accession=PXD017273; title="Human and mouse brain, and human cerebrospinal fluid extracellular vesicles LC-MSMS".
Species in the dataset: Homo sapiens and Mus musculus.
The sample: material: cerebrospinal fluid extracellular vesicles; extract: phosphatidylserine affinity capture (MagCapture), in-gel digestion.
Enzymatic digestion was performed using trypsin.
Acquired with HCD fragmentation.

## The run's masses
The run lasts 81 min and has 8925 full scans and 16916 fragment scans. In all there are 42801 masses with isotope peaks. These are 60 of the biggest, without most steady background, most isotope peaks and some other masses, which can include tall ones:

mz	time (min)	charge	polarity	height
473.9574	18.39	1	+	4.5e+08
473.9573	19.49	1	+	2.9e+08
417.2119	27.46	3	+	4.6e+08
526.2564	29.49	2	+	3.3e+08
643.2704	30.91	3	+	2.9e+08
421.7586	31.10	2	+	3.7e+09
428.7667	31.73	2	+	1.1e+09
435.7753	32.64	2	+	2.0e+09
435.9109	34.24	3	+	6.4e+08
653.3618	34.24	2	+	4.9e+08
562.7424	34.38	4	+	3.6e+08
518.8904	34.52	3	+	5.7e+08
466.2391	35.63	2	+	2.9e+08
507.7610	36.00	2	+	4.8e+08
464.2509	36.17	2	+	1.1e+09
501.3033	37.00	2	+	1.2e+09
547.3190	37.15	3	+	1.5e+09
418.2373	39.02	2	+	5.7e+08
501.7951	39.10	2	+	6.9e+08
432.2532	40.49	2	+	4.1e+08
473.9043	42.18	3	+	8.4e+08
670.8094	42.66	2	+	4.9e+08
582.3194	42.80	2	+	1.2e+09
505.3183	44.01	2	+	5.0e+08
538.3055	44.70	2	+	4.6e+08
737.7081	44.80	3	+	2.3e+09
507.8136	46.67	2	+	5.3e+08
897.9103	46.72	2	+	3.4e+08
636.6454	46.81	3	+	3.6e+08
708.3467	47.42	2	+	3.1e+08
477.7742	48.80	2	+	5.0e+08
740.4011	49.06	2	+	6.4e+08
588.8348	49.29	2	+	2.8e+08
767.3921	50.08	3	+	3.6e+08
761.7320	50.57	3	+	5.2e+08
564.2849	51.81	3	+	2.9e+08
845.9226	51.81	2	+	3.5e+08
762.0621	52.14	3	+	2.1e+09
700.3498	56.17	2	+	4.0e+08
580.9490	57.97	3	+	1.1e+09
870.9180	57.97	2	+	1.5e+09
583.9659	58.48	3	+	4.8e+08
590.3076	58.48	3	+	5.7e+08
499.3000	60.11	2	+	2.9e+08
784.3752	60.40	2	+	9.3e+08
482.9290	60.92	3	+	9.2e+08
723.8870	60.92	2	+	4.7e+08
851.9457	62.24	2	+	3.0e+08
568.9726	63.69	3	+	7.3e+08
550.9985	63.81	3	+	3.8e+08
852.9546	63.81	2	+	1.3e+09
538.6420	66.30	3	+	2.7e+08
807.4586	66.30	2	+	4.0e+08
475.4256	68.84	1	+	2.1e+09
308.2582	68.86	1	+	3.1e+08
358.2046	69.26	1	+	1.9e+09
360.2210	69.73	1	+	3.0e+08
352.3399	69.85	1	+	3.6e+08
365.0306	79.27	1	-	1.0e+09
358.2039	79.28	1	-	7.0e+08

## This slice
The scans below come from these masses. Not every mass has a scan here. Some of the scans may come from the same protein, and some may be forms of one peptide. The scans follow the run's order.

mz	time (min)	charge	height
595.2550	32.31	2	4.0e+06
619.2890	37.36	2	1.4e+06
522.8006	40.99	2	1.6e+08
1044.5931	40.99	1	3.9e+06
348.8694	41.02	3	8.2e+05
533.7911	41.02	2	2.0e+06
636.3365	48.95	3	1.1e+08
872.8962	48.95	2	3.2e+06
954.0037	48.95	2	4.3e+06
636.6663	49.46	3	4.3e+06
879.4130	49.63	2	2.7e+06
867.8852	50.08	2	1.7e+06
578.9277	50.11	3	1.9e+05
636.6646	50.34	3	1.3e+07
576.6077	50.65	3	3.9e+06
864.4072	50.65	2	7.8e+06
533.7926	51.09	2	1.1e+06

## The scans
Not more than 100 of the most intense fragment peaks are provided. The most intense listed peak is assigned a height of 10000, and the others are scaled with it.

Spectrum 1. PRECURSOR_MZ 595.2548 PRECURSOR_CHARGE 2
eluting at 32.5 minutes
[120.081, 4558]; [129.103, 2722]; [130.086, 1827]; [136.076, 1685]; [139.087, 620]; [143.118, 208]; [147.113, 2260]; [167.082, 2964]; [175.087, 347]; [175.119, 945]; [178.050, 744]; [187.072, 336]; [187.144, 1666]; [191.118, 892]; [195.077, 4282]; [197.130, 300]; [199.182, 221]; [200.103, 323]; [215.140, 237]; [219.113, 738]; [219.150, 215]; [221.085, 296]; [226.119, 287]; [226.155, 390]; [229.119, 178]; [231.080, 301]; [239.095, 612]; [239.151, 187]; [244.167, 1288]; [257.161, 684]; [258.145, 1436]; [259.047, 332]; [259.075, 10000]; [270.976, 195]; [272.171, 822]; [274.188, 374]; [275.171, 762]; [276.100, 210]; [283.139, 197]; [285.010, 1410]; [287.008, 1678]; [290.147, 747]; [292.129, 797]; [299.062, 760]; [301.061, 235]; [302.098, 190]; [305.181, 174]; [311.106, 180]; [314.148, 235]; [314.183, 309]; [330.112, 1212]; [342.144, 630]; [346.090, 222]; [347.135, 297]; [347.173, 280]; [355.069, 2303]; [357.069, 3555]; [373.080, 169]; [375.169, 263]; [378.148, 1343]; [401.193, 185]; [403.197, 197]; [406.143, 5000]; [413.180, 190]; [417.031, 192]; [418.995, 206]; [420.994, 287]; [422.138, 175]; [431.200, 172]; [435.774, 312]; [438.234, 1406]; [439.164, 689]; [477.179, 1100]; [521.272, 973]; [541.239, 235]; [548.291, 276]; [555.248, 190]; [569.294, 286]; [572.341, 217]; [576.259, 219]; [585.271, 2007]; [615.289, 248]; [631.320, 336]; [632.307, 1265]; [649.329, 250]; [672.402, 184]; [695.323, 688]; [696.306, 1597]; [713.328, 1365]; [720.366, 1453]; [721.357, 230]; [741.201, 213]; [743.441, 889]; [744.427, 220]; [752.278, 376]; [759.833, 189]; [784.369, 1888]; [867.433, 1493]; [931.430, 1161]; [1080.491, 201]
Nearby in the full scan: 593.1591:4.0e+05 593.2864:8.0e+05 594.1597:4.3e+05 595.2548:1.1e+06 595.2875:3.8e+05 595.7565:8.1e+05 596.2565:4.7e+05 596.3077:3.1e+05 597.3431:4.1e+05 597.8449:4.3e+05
Candidate: (pyro)-QM(ox)FAQM(ox)YQK - 99%
From: Annexin A7 (ANXA7, P20073)
Fragment annotation: [(259.075, "b2"), (406.143, "b3"), (120.081, "F immonium"), (195.077, "b2-CH4SO"), (129.103, "y1-H2O"), (147.113, "y1"), (585.271, "y4"), (784.369, "y6"), (130.086, "y1-NH3"), (136.076, "Y immonium"), (696.306, "y5-NH3"), (867.433, "y7-CH4SO"), (720.366, "y6-CH4SO"), (258.145, "y2-NH3"), (438.234, "y3"), (713.328, "y5"), (378.148, "a3"), (931.430, "y7"), (477.179, "b4"), (521.272, "y4-CH4SO"), (191.118, "FA-CO internal"), (292.129, "YQ internal"), (275.171, "y2"), (219.113, "FA internal"), (439.164, "QM(ox)Y internal"), (257.161, "y2-H2O"), (342.144, "b3-CH4SO"), (752.278, "b6"), (200.103, "AQ internal"), (231.080, "a2"), (347.173, "FAQ internal"), (649.329, "y5-CH4SO"), (541.239, "b5-CH4SO"), (276.100, "QM(ox) internal"), (413.180, "b4-CH4SO"), (311.106, "M(ox)Y internal")]

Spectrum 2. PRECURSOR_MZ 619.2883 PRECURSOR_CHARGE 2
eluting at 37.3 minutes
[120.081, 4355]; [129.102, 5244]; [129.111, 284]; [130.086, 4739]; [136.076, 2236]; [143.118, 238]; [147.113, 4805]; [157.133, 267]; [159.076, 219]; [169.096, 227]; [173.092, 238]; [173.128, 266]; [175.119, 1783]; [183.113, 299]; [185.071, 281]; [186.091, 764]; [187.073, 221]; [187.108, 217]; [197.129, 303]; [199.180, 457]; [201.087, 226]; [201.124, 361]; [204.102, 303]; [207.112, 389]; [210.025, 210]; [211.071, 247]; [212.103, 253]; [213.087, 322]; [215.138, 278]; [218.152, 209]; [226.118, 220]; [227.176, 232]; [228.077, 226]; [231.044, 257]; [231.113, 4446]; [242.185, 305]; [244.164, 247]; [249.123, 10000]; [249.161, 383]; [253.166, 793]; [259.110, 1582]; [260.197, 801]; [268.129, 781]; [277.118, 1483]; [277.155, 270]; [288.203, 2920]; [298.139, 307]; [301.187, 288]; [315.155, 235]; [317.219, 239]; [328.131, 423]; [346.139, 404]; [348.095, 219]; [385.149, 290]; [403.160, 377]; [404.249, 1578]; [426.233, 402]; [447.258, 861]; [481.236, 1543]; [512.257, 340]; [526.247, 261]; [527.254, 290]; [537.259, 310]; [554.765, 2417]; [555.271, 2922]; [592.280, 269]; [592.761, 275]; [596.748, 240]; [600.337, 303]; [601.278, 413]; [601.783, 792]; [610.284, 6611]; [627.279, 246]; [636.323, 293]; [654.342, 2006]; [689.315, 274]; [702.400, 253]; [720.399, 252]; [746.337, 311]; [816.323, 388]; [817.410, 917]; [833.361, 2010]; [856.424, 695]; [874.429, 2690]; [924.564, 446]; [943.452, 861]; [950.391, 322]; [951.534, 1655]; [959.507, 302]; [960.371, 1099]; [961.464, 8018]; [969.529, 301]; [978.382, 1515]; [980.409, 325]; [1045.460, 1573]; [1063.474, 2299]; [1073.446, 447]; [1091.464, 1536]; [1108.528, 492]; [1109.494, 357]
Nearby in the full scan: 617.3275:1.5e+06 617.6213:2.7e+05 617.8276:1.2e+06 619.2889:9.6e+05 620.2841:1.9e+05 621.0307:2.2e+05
Candidate: EFSGYVESGLK, carrying a sodium ion in place of a proton (+21.982 Da) at an undetermined site - 90%
From: Annexin A7 (ANXA7, P20073)
Fragment annotation: [(249.123, "a2"), (961.464, "y9"), (610.284, "p-H2O++"), (129.102, "y1-H2O"), (147.113, "y1"), (130.086, "y1-NH3"), (120.081, "F immonium"), (555.271, "y5"), (874.429, "y8"), (554.765, "y10++"), (1063.474, "a10"), (136.076, "Y immonium"), (654.342, "y6"), (259.110, "b2-H2O"), (404.249, "y4"), (481.236, "y9++"), (1091.464, "b10"), (978.382, "b9"), (277.118, "b2"), (960.371, "b9-H2O"), (817.410, "y7"), (943.452, "y9-H2O"), (260.197, "y2"), (856.424, "y8-H2O"), (1108.528, "y10"), (1073.446, "b10-H2O"), (346.139, "b3-H2O"), (816.323, "b7-H2O"), (403.160, "b4-H2O"), (950.391, "a9"), (537.259, "y5-H2O"), (242.185, "y2-H2O"), (317.219, "y3")]

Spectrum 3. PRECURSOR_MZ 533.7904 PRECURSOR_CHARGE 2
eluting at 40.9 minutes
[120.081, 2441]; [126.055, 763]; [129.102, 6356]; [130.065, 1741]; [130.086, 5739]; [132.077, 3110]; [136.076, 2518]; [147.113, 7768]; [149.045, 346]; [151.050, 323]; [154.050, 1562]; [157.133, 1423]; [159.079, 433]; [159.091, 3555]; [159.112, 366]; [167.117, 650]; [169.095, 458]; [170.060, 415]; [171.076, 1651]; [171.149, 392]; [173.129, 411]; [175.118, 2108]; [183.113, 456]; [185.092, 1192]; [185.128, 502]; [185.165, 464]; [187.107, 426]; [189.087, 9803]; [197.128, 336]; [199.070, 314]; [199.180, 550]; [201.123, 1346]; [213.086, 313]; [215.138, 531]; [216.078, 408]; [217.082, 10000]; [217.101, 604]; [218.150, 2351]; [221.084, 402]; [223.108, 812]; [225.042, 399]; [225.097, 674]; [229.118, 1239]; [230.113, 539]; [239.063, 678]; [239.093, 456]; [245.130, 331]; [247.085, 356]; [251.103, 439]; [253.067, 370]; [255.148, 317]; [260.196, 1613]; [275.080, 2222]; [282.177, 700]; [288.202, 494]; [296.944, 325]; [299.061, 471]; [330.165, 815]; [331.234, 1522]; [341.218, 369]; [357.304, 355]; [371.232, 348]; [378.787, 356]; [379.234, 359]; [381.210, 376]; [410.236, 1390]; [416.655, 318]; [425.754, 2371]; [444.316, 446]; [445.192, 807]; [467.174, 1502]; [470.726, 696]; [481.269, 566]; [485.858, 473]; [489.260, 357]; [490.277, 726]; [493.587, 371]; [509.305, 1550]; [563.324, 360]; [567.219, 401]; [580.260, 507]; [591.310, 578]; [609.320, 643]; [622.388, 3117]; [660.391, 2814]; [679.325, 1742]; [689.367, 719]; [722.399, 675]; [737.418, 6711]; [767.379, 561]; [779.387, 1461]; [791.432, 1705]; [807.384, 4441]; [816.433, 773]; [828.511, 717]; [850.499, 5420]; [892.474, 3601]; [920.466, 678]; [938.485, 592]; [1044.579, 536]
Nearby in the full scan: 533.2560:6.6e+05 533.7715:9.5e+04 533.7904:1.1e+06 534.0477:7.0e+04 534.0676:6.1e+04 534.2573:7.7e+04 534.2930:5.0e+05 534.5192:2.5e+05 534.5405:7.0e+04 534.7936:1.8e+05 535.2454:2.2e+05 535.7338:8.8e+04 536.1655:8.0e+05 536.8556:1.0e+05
Candidate: SEIDLVQIK and a sodium ion in place of a proton (+21.982 Da), position not fixed by the fragments - 90%
From: Annexin A7 (ANXA7, P20073)
Fragment annotation: [(217.082, "b2"), (189.087, "a2"), (147.113, "y1"), (737.418, "y6"), (129.102, "y1-H2O"), (130.086, "y1-NH3"), (850.499, "y7"), (807.384, "b7"), (892.474, "a8"), (425.754, "y7++"), (679.325, "b6"), (260.196, "y2"), (467.174, "b4"), (779.387, "a7"), (330.165, "b3"), (490.277, "y8++"), (920.466, "b8"), (481.269, "y8-H2O++"), (580.260, "b5"), (341.218, "LVQ internal"), (371.232, "y3-NH3"), (199.070, "b2-H2O")]

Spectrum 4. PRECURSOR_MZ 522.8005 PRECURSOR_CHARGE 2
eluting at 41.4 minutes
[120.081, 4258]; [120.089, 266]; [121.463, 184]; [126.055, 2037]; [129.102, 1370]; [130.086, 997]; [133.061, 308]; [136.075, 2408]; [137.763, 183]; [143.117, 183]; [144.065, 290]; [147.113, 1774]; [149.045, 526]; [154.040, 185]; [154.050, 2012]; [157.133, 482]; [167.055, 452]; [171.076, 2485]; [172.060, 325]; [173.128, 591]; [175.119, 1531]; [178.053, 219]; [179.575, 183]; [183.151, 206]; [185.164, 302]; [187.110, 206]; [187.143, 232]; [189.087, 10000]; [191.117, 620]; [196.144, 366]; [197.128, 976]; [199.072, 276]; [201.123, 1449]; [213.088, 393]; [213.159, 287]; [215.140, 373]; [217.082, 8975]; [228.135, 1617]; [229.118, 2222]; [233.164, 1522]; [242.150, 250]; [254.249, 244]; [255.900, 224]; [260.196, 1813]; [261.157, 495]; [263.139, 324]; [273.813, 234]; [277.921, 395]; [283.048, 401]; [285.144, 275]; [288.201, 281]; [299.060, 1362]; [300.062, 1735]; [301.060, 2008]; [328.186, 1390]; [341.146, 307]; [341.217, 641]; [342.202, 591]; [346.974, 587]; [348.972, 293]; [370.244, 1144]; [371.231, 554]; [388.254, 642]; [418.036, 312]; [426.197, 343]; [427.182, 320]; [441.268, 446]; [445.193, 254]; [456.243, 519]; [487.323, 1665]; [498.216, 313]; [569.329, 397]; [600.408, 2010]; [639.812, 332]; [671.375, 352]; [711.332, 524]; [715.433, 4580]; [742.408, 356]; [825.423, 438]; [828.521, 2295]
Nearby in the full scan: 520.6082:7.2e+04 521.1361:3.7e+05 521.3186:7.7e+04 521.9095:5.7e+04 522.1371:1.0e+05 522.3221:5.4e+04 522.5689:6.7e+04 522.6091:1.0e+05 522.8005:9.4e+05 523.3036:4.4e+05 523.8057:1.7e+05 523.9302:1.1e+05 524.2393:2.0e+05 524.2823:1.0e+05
Against scan 3, this peptide measures about 21.98 Da lighter. Shared peaks include scan 3's b2, y1 and y2. Moved by the same mass: scan 3's b4 to 445.193, y6 to 715.433, y7 to 828.521.
Candidate: SEIDLVQIK - 99%
From: Annexin A7 (ANXA7, P20073)
Fragment annotation: [(189.087, "a2"), (217.082, "b2"), (715.433, "y6"), (828.521, "y7"), (229.118, "ID internal"), (600.408, "y5"), (260.196, "y2"), (147.113, "y1"), (487.323, "y4"), (228.135, "VQ internal"), (201.123, "ID-CO internal"), (328.186, "DLV internal"), (129.102, "y1-H2O"), (370.244, "y3-H2O"), (130.086, "y1-NH3"), (388.254, "y3"), (341.217, "LVQ internal"), (342.202, "IDL internal"), (371.231, "y3-NH3"), (456.243, "DLVQ internal"), (441.268, "IDLV internal"), (427.182, "b4-H2O"), (185.164, "LV-CO internal"), (213.159, "LV internal"), (199.072, "b2-H2O"), (445.193, "b4"), (242.150, "QI internal")]

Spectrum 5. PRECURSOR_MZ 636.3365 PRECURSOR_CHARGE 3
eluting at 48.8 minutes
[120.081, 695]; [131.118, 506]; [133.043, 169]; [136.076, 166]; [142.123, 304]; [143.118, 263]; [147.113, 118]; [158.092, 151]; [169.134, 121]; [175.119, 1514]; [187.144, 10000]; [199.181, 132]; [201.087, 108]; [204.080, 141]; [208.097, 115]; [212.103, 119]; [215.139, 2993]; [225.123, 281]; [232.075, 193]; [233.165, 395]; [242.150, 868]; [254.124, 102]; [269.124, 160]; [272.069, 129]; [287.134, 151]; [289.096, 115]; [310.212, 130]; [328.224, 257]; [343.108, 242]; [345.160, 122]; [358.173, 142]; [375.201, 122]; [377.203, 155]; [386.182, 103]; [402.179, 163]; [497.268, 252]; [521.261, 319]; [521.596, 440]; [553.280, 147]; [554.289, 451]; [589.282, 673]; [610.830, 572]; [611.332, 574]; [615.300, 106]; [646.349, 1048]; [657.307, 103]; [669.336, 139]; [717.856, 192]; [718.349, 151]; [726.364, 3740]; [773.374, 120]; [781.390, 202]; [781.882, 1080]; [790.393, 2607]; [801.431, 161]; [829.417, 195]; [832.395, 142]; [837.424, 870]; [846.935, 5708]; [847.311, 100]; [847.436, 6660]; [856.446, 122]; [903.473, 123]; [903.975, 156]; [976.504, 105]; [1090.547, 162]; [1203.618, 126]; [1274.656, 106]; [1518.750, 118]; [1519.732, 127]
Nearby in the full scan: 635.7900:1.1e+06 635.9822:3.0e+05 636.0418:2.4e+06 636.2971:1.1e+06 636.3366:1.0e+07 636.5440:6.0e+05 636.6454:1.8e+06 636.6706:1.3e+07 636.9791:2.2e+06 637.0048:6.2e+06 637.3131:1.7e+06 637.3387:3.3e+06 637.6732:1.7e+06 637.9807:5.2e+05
Candidate: TILQC(cam)ALNRPAFFAER - 99%
From: Annexin A7 (ANXA7, P20073)
Fragment annotation: [(187.144, "a2"), (847.436, "y14++ 13C"), (846.935, "y14++"), (726.364, "y12++"), (215.139, "b2"), (790.393, "y13++"), (175.119, "y1"), (781.882, "y13-NH3++"), (646.349, "y11++"), (837.424, "y7"), (242.150, "LQ internal"), (120.081, "F immonium"), (611.332, "y10++ 13C"), (610.830, "y10++"), (554.289, "y9++"), (328.224, "b3"), (497.268, "y8++"), (781.390, "y13-H2O++"), (232.075, "C(cam)A internal"), (717.856, "y12-NH3++"), (133.043, "C(cam) immonium"), (402.179, "LQC(cam) internal"), (1090.547, "y9-NH3"), (903.975, "y15++ 13C"), (158.092, "y1-NH3"), (287.134, "y2-NH3"), (358.173, "y3-NH3"), (204.080, "C(cam)A-CO internal"), (669.336, "y5"), (310.212, "b3-H2O"), (1203.618, "y10-NH3"), (903.473, "y15++"), (375.201, "y3"), (345.160, "C(cam)AL internal"), (289.096, "QC(cam) internal"), (201.087, "AE internal"), (1274.656, "y11-NH3"), (976.504, "y8-NH3")]

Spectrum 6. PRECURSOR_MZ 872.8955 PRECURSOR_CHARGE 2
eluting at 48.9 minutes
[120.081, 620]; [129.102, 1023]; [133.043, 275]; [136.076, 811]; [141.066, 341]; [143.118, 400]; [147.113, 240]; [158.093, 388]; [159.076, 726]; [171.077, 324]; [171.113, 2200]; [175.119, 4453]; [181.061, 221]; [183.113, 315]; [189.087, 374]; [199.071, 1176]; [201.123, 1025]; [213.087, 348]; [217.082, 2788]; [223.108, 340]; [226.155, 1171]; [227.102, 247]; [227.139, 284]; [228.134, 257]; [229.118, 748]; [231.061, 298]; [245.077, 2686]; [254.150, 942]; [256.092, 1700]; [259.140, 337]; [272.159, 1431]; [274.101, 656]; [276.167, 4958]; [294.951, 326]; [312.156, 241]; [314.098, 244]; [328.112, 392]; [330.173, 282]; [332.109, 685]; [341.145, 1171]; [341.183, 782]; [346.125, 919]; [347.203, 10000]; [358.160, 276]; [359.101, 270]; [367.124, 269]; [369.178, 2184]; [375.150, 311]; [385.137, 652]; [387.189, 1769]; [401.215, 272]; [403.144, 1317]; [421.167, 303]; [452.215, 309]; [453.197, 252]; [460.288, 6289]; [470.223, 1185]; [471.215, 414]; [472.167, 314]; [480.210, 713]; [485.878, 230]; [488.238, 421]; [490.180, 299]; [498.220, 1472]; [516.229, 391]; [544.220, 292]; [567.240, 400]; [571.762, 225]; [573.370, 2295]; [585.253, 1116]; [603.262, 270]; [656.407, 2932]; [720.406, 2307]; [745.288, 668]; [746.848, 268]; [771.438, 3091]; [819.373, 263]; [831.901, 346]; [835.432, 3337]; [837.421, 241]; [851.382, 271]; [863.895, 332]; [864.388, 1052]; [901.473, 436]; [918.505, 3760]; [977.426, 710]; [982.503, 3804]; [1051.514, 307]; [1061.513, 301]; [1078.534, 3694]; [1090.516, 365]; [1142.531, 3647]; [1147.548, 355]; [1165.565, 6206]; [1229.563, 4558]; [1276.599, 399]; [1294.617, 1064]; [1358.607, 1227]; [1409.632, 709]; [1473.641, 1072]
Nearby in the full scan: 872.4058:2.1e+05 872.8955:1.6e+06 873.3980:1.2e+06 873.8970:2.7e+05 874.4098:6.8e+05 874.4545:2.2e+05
Candidate: LGTDESC(cam)FN(deam)M(ox)ILATR - 99%
From: Annexin A7 (ANXA7, P20073)
Fragment annotation: [(347.203, "y3"), (460.288, "y4"), (1165.565, "y10-CH4SO"), (276.167, "y2"), (1229.563, "y10"), (175.119, "y1"), (982.503, "y8"), (918.505, "y8-CH4SO"), (1078.534, "y9-CH4SO"), (1142.531, "y9"), (835.432, "y7"), (771.438, "y7-CH4SO"), (656.407, "y6-CH4SO"), (217.082, "TD internal"), (245.077, "DE internal"), (720.406, "y6"), (573.370, "y5"), (171.113, "b2"), (369.178, "b4-H2O"), (387.189, "b4"), (256.092, "GTD-H2O internal"), (498.220, "b5-H2O"), (272.159, "b3"), (403.144, "GTDE internal"), (1358.607, "y11"), (199.071, "TD-H2O internal"), (585.253, "b6-H2O"), (1473.641, "y12"), (1294.617, "y11-CH4SO"), (864.388, "p-NH3++"), (254.150, "b3-H2O"), (346.125, "TDE internal"), (159.076, "GT internal"), (1409.632, "y12-CH4SO"), (332.109, "DES internal"), (745.288, "b7-H2O"), (274.101, "GTD internal"), (120.081, "F immonium"), (488.238, "a5"), (143.118, "a2"), (328.112, "TDE-H2O internal"), (516.229, "b5"), (158.093, "y1-NH3"), (189.087, "TD-CO internal"), (141.066, "GT-H2O internal"), (259.140, "y2-NH3"), (863.895, "p-H2O++"), (330.173, "y3-NH3"), (133.043, "C(cam) immonium"), (603.262, "b6"), (314.098, "DES-H2O internal")]

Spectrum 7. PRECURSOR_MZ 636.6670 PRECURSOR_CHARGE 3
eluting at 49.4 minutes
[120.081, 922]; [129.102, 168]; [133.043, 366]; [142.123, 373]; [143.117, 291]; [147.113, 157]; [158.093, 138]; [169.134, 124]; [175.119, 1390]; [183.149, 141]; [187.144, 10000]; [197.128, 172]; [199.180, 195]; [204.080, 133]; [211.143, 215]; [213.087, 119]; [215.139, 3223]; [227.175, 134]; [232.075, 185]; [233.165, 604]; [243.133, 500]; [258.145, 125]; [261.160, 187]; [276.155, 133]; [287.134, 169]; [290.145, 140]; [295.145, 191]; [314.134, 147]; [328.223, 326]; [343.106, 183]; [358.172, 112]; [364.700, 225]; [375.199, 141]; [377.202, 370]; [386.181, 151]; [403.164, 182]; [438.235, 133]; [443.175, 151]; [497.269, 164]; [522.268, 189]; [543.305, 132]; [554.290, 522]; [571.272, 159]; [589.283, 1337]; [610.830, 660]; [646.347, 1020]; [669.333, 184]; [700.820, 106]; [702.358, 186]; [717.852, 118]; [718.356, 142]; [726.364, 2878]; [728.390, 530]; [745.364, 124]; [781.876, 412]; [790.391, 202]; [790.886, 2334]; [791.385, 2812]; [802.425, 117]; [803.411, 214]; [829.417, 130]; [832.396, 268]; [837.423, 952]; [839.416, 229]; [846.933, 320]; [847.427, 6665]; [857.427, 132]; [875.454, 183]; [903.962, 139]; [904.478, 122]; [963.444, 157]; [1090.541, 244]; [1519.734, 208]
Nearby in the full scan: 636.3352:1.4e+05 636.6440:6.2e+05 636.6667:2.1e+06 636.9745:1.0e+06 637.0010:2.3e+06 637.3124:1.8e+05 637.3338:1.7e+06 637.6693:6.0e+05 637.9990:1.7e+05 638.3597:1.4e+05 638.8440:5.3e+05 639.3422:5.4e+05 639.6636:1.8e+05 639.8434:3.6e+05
Relative to scan 5, this peptide measures about 0.99 Da heavier. The peaks in common include scan 5's y3, y5, y7, y8++, y9++, y10++, y11++ and y12++. Moved by the same mass, divided by the ion's charge: that scan's y13++ to 790.886, y14++ to 847.427, y15++ to 903.962.
Candidate: TILQ(deam)C(cam)ALNRPAFFAER - 95%
From: Annexin A7 (ANXA7, P20073)
Fragment annotation: [(187.144, "a2"), (847.427, "y14++"), (215.139, "b2"), (726.364, "y12++"), (791.385, "y13++ 13C"), (790.886, "y13++"), (175.119, "y1"), (646.347, "y11++"), (837.423, "y7"), (120.081, "F immonium"), (610.830, "y10++"), (554.290, "y9++"), (243.133, "LQ(deam) internal"), (781.876, "y13-H2O++"), (133.043, "C(cam) immonium"), (328.223, "b3"), (1090.541, "y9-NH3"), (199.180, "IL-CO internal"), (295.145, "FF internal"), (522.268, "y4"), (232.075, "C(cam)A internal"), (669.333, "y5"), (403.164, "LQ(deam)C(cam) internal"), (197.128, "b2-H2O"), (287.134, "y2-NH3"), (497.269, "y8++"), (718.356, "y12-NH3++ 13C"), (375.199, "y3"), (903.962, "y15++"), (158.093, "y1-NH3"), (227.175, "IL internal"), (204.080, "C(cam)A-CO internal"), (717.852, "y12-NH3++"), (358.172, "y3-NH3")]

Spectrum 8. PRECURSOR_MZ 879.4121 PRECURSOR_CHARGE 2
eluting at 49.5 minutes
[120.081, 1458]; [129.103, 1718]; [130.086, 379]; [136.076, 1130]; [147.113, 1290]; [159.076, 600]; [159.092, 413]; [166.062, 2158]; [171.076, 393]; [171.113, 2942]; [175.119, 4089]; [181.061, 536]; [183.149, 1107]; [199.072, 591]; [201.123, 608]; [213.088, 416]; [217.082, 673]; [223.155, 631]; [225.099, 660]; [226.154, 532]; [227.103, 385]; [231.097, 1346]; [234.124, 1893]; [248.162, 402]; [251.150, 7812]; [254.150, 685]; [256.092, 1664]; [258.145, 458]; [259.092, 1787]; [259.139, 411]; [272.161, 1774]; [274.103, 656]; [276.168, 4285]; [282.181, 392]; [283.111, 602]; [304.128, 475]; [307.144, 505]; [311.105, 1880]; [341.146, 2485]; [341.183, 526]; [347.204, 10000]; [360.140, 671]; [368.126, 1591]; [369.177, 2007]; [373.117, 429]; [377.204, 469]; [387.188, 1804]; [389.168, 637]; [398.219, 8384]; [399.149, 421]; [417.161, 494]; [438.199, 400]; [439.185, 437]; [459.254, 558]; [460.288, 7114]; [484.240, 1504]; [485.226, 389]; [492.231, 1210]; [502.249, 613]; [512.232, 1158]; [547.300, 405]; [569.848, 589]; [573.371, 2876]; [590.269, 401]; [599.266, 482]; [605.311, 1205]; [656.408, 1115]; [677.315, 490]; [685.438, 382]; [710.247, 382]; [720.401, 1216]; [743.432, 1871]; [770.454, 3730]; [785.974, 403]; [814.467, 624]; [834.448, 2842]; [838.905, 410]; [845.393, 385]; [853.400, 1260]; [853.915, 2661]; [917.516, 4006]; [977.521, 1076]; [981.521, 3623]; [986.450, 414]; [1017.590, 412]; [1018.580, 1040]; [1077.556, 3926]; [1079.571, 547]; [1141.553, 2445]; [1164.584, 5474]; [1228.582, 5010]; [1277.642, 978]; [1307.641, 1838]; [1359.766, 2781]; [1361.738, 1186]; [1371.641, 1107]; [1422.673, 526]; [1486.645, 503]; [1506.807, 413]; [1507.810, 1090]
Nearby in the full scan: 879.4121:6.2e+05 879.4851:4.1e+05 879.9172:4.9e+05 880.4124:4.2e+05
Compared with scan 6, this peptide measures about 13.03 Da heavier. Recurring here: that scan's b3, b4, y1, y2, y3, y4, y5 and y6. Moved by the same mass: scan 6's y11 to 1371.641.
Candidate: LGTDE(me)SC(cam)FNM(ox)ILATR - 90%
From: Annexin A7 (ANXA7, P20073)
Fragment annotation: [(347.204, "y3"), (460.288, "y4"), (1164.584, "y10-CH4SO"), (1228.582, "y10"), (276.168, "y2"), (175.119, "y1"), (917.516, "y8-CH4SO"), (1077.556, "y9-CH4SO"), (770.454, "y7-CH4SO"), (981.521, "y8"), (171.113, "b2"), (573.371, "y5"), (834.448, "y7"), (1141.553, "y9"), (369.177, "b4-H2O"), (1307.641, "y11-CH4SO"), (387.188, "b4"), (272.161, "b3"), (256.092, "GTD-H2O internal"), (120.081, "F immonium"), (720.401, "y6"), (512.232, "b5-H2O"), (656.408, "y6-CH4SO"), (1371.641, "y11"), (254.150, "b3-H2O"), (360.140, "TDE(me) internal"), (274.103, "GTD internal"), (1422.673, "y12-CH4SO"), (417.161, "GTDE(me) internal"), (677.315, "y11-H2O++"), (599.266, "b6-H2O"), (259.139, "y2-NH3")]

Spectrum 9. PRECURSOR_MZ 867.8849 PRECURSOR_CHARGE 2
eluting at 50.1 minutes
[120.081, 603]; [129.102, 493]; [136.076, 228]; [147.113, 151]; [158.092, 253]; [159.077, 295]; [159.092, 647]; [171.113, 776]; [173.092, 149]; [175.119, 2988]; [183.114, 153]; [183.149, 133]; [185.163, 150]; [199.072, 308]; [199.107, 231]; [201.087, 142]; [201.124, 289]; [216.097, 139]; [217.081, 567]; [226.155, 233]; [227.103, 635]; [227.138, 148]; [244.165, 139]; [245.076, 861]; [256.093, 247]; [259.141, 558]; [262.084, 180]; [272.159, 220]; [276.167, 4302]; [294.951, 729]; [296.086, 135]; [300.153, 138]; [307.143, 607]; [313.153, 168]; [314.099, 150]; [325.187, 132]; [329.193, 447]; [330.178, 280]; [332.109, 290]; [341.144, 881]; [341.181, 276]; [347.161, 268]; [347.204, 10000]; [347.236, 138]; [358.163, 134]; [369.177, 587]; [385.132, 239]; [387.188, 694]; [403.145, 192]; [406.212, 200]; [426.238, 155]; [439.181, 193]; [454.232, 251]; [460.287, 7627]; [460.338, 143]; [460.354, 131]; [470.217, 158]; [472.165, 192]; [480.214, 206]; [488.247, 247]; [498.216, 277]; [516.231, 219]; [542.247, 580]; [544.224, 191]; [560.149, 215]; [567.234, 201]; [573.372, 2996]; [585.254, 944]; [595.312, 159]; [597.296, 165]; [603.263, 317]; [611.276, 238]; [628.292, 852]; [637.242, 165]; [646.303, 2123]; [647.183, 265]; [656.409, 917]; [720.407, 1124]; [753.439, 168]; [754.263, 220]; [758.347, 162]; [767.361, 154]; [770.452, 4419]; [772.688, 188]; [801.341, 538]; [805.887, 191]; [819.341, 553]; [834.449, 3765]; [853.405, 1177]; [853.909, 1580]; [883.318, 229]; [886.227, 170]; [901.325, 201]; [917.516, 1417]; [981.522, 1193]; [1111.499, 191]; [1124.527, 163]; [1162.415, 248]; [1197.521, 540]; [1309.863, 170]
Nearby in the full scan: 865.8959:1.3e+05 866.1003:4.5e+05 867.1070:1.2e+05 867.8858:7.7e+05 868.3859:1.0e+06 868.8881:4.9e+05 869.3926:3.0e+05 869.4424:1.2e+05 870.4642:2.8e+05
Compared with scan 6, the neutral mass is about 10.02 Da lighter. The peaks in common include scan 6's b5, b6, y1, y2, y3, y4, y5 and y6.
Candidate: LGTDESC(triox)FNM(ox)ILATR - 90%
From: Annexin A7 (ANXA7, P20073)
Fragment annotation: [(347.204, "y3"), (460.287, "y4"), (770.452, "y7-CH4SO"), (276.167, "y2"), (834.449, "y7"), (573.372, "y5"), (175.119, "y1"), (917.516, "y8-CH4SO"), (981.522, "y8"), (720.407, "y6"), (585.254, "b6-H2O"), (656.409, "y6-CH4SO"), (245.076, "DE internal"), (171.113, "b2"), (387.188, "b4"), (120.081, "F immonium"), (369.177, "b4-H2O"), (217.081, "TD internal"), (259.141, "y2-NH3"), (329.193, "y3-H2O"), (603.263, "b6"), (199.072, "TD-H2O internal"), (159.077, "GT internal"), (332.109, "DES internal"), (330.178, "y3-NH3"), (498.216, "b5-H2O"), (158.092, "y1-NH3"), (883.318, "b8-H2O"), (272.159, "b3"), (754.263, "b7"), (516.231, "b5"), (560.149, "C(triox)FNM(ox) internal"), (901.325, "b8"), (403.145, "GTDE internal"), (262.084, "NM(ox) internal"), (314.099, "DES-H2O internal"), (173.092, "AT internal"), (244.165, "a3")]

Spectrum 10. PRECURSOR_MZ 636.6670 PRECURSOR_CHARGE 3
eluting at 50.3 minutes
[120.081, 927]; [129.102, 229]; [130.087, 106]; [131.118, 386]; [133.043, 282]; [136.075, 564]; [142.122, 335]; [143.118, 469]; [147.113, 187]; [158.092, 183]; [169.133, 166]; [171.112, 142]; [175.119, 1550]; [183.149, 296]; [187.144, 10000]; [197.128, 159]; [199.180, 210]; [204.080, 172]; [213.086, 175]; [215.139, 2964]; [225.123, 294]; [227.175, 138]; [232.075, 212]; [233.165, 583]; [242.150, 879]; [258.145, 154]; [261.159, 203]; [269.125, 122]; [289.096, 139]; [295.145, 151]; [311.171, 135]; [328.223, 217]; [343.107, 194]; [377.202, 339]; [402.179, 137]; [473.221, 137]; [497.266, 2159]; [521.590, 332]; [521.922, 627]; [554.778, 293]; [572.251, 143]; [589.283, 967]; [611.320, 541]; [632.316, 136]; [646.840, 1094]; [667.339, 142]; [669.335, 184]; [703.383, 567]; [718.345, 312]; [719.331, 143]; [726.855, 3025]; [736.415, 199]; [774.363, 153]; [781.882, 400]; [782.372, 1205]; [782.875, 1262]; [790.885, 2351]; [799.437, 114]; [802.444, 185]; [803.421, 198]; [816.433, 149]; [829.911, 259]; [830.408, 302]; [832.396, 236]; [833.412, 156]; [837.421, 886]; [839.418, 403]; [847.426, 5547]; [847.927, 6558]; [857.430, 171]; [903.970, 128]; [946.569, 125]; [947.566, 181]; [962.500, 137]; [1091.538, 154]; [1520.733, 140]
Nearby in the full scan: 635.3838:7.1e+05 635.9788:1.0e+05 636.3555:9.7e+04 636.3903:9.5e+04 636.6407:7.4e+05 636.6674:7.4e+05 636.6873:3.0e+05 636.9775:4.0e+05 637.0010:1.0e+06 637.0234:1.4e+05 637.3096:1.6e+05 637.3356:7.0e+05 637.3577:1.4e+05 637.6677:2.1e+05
Same precursor as scan 7. A modification may sit on another residue here, which would move the fragments between the two sites. Recurring here: scan 7's b3, y1, y5, y7, y8++, y13++, y14++ and y15++.
Candidate: TILQC(cam)ALN(deam)RPAFFAER - 99%
From: Annexin A7 (ANXA7, P20073)
Fragment annotation: [(187.144, "a2"), (847.927, "y14++ 13C"), (847.426, "y14++"), (726.855, "y12++"), (215.139, "b2"), (790.885, "y13++"), (497.266, "y8++"), (175.119, "y1"), (782.875, "y13-NH3++ 13C"), (782.372, "y13-NH3++"), (646.840, "y11++"), (120.081, "F immonium"), (837.421, "y7"), (242.150, "LQ internal"), (611.320, "y10++"), (781.882, "y13-H2O++"), (718.345, "y12-NH3++"), (554.778, "y9++"), (133.043, "C(cam) immonium"), (328.223, "b3"), (232.075, "C(cam)A internal"), (199.180, "IL-CO internal"), (669.335, "y5"), (158.092, "y1-NH3"), (204.080, "C(cam)A-CO internal"), (197.128, "b2-H2O"), (295.145, "FF internal"), (289.096, "QC(cam) internal"), (227.175, "IL internal"), (402.179, "LQC(cam) internal"), (903.970, "y15++")]

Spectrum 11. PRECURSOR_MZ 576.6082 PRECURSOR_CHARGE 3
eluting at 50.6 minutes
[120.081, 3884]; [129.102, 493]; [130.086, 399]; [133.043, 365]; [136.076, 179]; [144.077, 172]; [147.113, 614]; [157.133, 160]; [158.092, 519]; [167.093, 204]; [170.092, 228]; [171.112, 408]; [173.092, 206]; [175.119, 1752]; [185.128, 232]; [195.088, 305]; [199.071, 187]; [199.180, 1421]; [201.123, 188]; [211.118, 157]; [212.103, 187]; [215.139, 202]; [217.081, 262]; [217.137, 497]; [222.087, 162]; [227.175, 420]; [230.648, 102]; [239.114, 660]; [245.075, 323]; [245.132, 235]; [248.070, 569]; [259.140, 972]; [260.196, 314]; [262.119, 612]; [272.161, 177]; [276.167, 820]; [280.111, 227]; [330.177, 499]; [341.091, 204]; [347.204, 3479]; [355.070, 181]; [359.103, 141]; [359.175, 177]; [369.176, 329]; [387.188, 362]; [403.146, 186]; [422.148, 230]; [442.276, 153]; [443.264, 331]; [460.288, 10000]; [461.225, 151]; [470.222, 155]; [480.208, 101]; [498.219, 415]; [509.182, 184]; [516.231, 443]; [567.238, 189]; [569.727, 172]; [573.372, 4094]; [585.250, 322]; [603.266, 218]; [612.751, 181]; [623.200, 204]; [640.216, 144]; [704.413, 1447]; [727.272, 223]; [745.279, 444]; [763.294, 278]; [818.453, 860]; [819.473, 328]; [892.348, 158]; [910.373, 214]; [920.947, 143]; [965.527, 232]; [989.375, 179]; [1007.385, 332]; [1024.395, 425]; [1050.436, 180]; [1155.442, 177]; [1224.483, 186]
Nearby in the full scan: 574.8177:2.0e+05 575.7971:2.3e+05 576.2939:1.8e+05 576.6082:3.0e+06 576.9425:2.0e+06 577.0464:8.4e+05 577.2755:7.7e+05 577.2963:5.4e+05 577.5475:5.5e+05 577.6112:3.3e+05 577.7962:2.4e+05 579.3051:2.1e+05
Relative to scan 9, this peptide measures about 6.95 Da lighter. Shared peaks include scan 9's b4, b5, b6, y1, y2, y3, y4 and y5.
Candidate: LGTDESC(cam)FNMILATR - 99%
From: Annexin A7 (ANXA7, P20073)
Fragment annotation: [(460.288, "y4"), (573.372, "y5"), (120.081, "F immonium"), (347.204, "y3"), (175.119, "y1"), (704.413, "y6"), (199.180, "IL-CO internal"), (259.140, "y2-NH3"), (818.453, "y7"), (276.167, "y2"), (262.119, "FN internal"), (248.070, "SC(cam) internal"), (158.092, "y1-NH3"), (330.177, "y3-NH3"), (217.137, "MI-CO internal"), (745.279, "b7-H2O"), (516.231, "b5"), (1024.395, "b9"), (227.175, "IL internal"), (498.219, "b5-H2O"), (171.112, "b2"), (133.043, "C(cam) immonium"), (387.188, "b4"), (1007.385, "b9-NH3"), (443.264, "y4-NH3"), (369.176, "b4-H2O"), (245.075, "DE internal"), (585.250, "b6-H2O"), (763.294, "b7"), (217.081, "TD internal"), (245.132, "MI internal"), (185.128, "LA internal"), (965.527, "y8"), (422.148, "C(cam)FN internal"), (603.266, "b6"), (173.092, "AT internal"), (199.071, "TD-H2O internal"), (403.146, "GTDE internal"), (509.182, "SC(cam)FN internal"), (272.161, "b3"), (359.175, "NMI internal"), (1155.442, "b10"), (157.133, "LA-CO internal"), (892.348, "b8-H2O"), (442.276, "y4-H2O"), (230.648, "y4++")]

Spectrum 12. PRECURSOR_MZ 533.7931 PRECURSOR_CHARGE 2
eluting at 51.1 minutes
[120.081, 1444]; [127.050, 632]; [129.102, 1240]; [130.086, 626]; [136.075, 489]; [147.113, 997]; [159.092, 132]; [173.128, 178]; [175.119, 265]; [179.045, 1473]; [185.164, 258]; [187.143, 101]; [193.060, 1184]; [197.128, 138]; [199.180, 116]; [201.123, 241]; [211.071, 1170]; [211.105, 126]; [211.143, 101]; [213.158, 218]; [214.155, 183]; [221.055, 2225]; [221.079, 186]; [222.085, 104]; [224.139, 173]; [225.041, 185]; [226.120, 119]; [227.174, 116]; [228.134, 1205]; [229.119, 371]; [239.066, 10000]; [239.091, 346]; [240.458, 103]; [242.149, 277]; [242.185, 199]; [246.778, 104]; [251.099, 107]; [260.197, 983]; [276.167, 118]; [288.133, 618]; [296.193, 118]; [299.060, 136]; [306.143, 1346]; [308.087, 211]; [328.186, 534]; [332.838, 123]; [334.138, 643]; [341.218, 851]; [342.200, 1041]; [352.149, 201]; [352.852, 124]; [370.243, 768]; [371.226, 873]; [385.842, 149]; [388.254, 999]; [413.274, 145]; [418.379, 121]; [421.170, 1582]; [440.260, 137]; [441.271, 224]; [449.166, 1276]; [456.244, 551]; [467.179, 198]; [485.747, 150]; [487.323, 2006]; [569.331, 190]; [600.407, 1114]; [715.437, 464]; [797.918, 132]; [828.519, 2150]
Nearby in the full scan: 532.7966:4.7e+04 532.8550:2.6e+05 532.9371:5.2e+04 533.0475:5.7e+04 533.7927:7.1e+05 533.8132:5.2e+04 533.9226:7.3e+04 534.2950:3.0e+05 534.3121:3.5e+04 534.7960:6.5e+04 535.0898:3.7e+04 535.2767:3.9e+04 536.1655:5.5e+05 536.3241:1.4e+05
The same precursor as scan 3, but 10 min later. A modification may sit on another residue here, which would move the fragments between the two sites. Recurring here: that scan's b4, y1 and y2.
Candidate: SEIDLVQIK, carrying a sodium ion in place of a proton (+21.982 Da) at an undetermined site - 90%
From: Annexin A7 (ANXA7, P20073)
Fragment annotation: [(239.066, "b2"), (221.055, "b2-H2O"), (828.519, "y7"), (487.323, "y4"), (449.166, "b4-H2O"), (129.102, "y1-H2O"), (228.134, "VQ internal"), (211.071, "a2"), (600.407, "y5"), (342.200, "IDL internal"), (388.254, "y3"), (147.113, "y1"), (260.197, "y2"), (371.226, "y3-NH3"), (341.218, "LVQ internal"), (370.243, "y3-H2O"), (334.138, "b3-H2O"), (130.086, "y1-NH3"), (456.244, "DLVQ internal"), (328.186, "DLV internal"), (715.437, "y6"), (229.119, "ID internal"), (242.149, "QI internal"), (185.164, "LV-CO internal"), (201.123, "ID-CO internal"), (441.271, "IDLV internal"), (213.158, "LV internal"), (352.149, "b3"), (242.185, "y2-H2O"), (467.179, "b4"), (214.155, "QI-CO internal")]

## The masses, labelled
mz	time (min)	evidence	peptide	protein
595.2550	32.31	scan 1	(pyro)-QM(ox)FAQM(ox)YQK	ANXA7
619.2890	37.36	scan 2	EFSGYVESGLK and a sodium ion in place of a proton (+21.982 Da), position not fixed by the fragments	ANXA7
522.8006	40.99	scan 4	SEIDLVQIK	ANXA7
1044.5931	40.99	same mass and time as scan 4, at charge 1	SEIDLVQIK	ANXA7
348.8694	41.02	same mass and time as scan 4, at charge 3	SEIDLVQIK	ANXA7
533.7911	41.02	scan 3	SEIDLVQIK with a sodium ion in place of a proton (+21.982 Da) (unlocalised)	ANXA7
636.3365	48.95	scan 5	TILQC(cam)ALNRPAFFAER	ANXA7
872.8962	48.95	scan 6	LGTDESC(cam)FN(deam)M(ox)ILATR	ANXA7
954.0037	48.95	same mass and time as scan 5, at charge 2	TILQC(cam)ALNRPAFFAER	ANXA7
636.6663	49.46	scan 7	TILQ(deam)C(cam)ALNRPAFFAER	ANXA7
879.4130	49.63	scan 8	LGTDE(me)SC(cam)FNM(ox)ILATR	ANXA7
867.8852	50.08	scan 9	LGTDESC(triox)FNM(ox)ILATR	ANXA7
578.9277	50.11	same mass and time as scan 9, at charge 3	LGTDESC(triox)FNM(ox)ILATR	ANXA7
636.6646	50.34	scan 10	TILQC(cam)ALN(deam)RPAFFAER	ANXA7
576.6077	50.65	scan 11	LGTDESC(cam)FNMILATR	ANXA7
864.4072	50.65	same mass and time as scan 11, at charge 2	LGTDESC(cam)FNMILATR	ANXA7
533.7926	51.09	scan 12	SEIDLVQIK, carrying a sodium ion in place of a proton (+21.982 Da) at an undetermined site	ANXA7

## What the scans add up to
- Scans 1, 2, 3, 4, 5, 6, 7, 8, 9, 10, 11 and 12: 5 peptides of Annexin A7 (ANXA7, P20073). These scans cover residues 357-371, 398-424 and 447-464 of its 488 residues.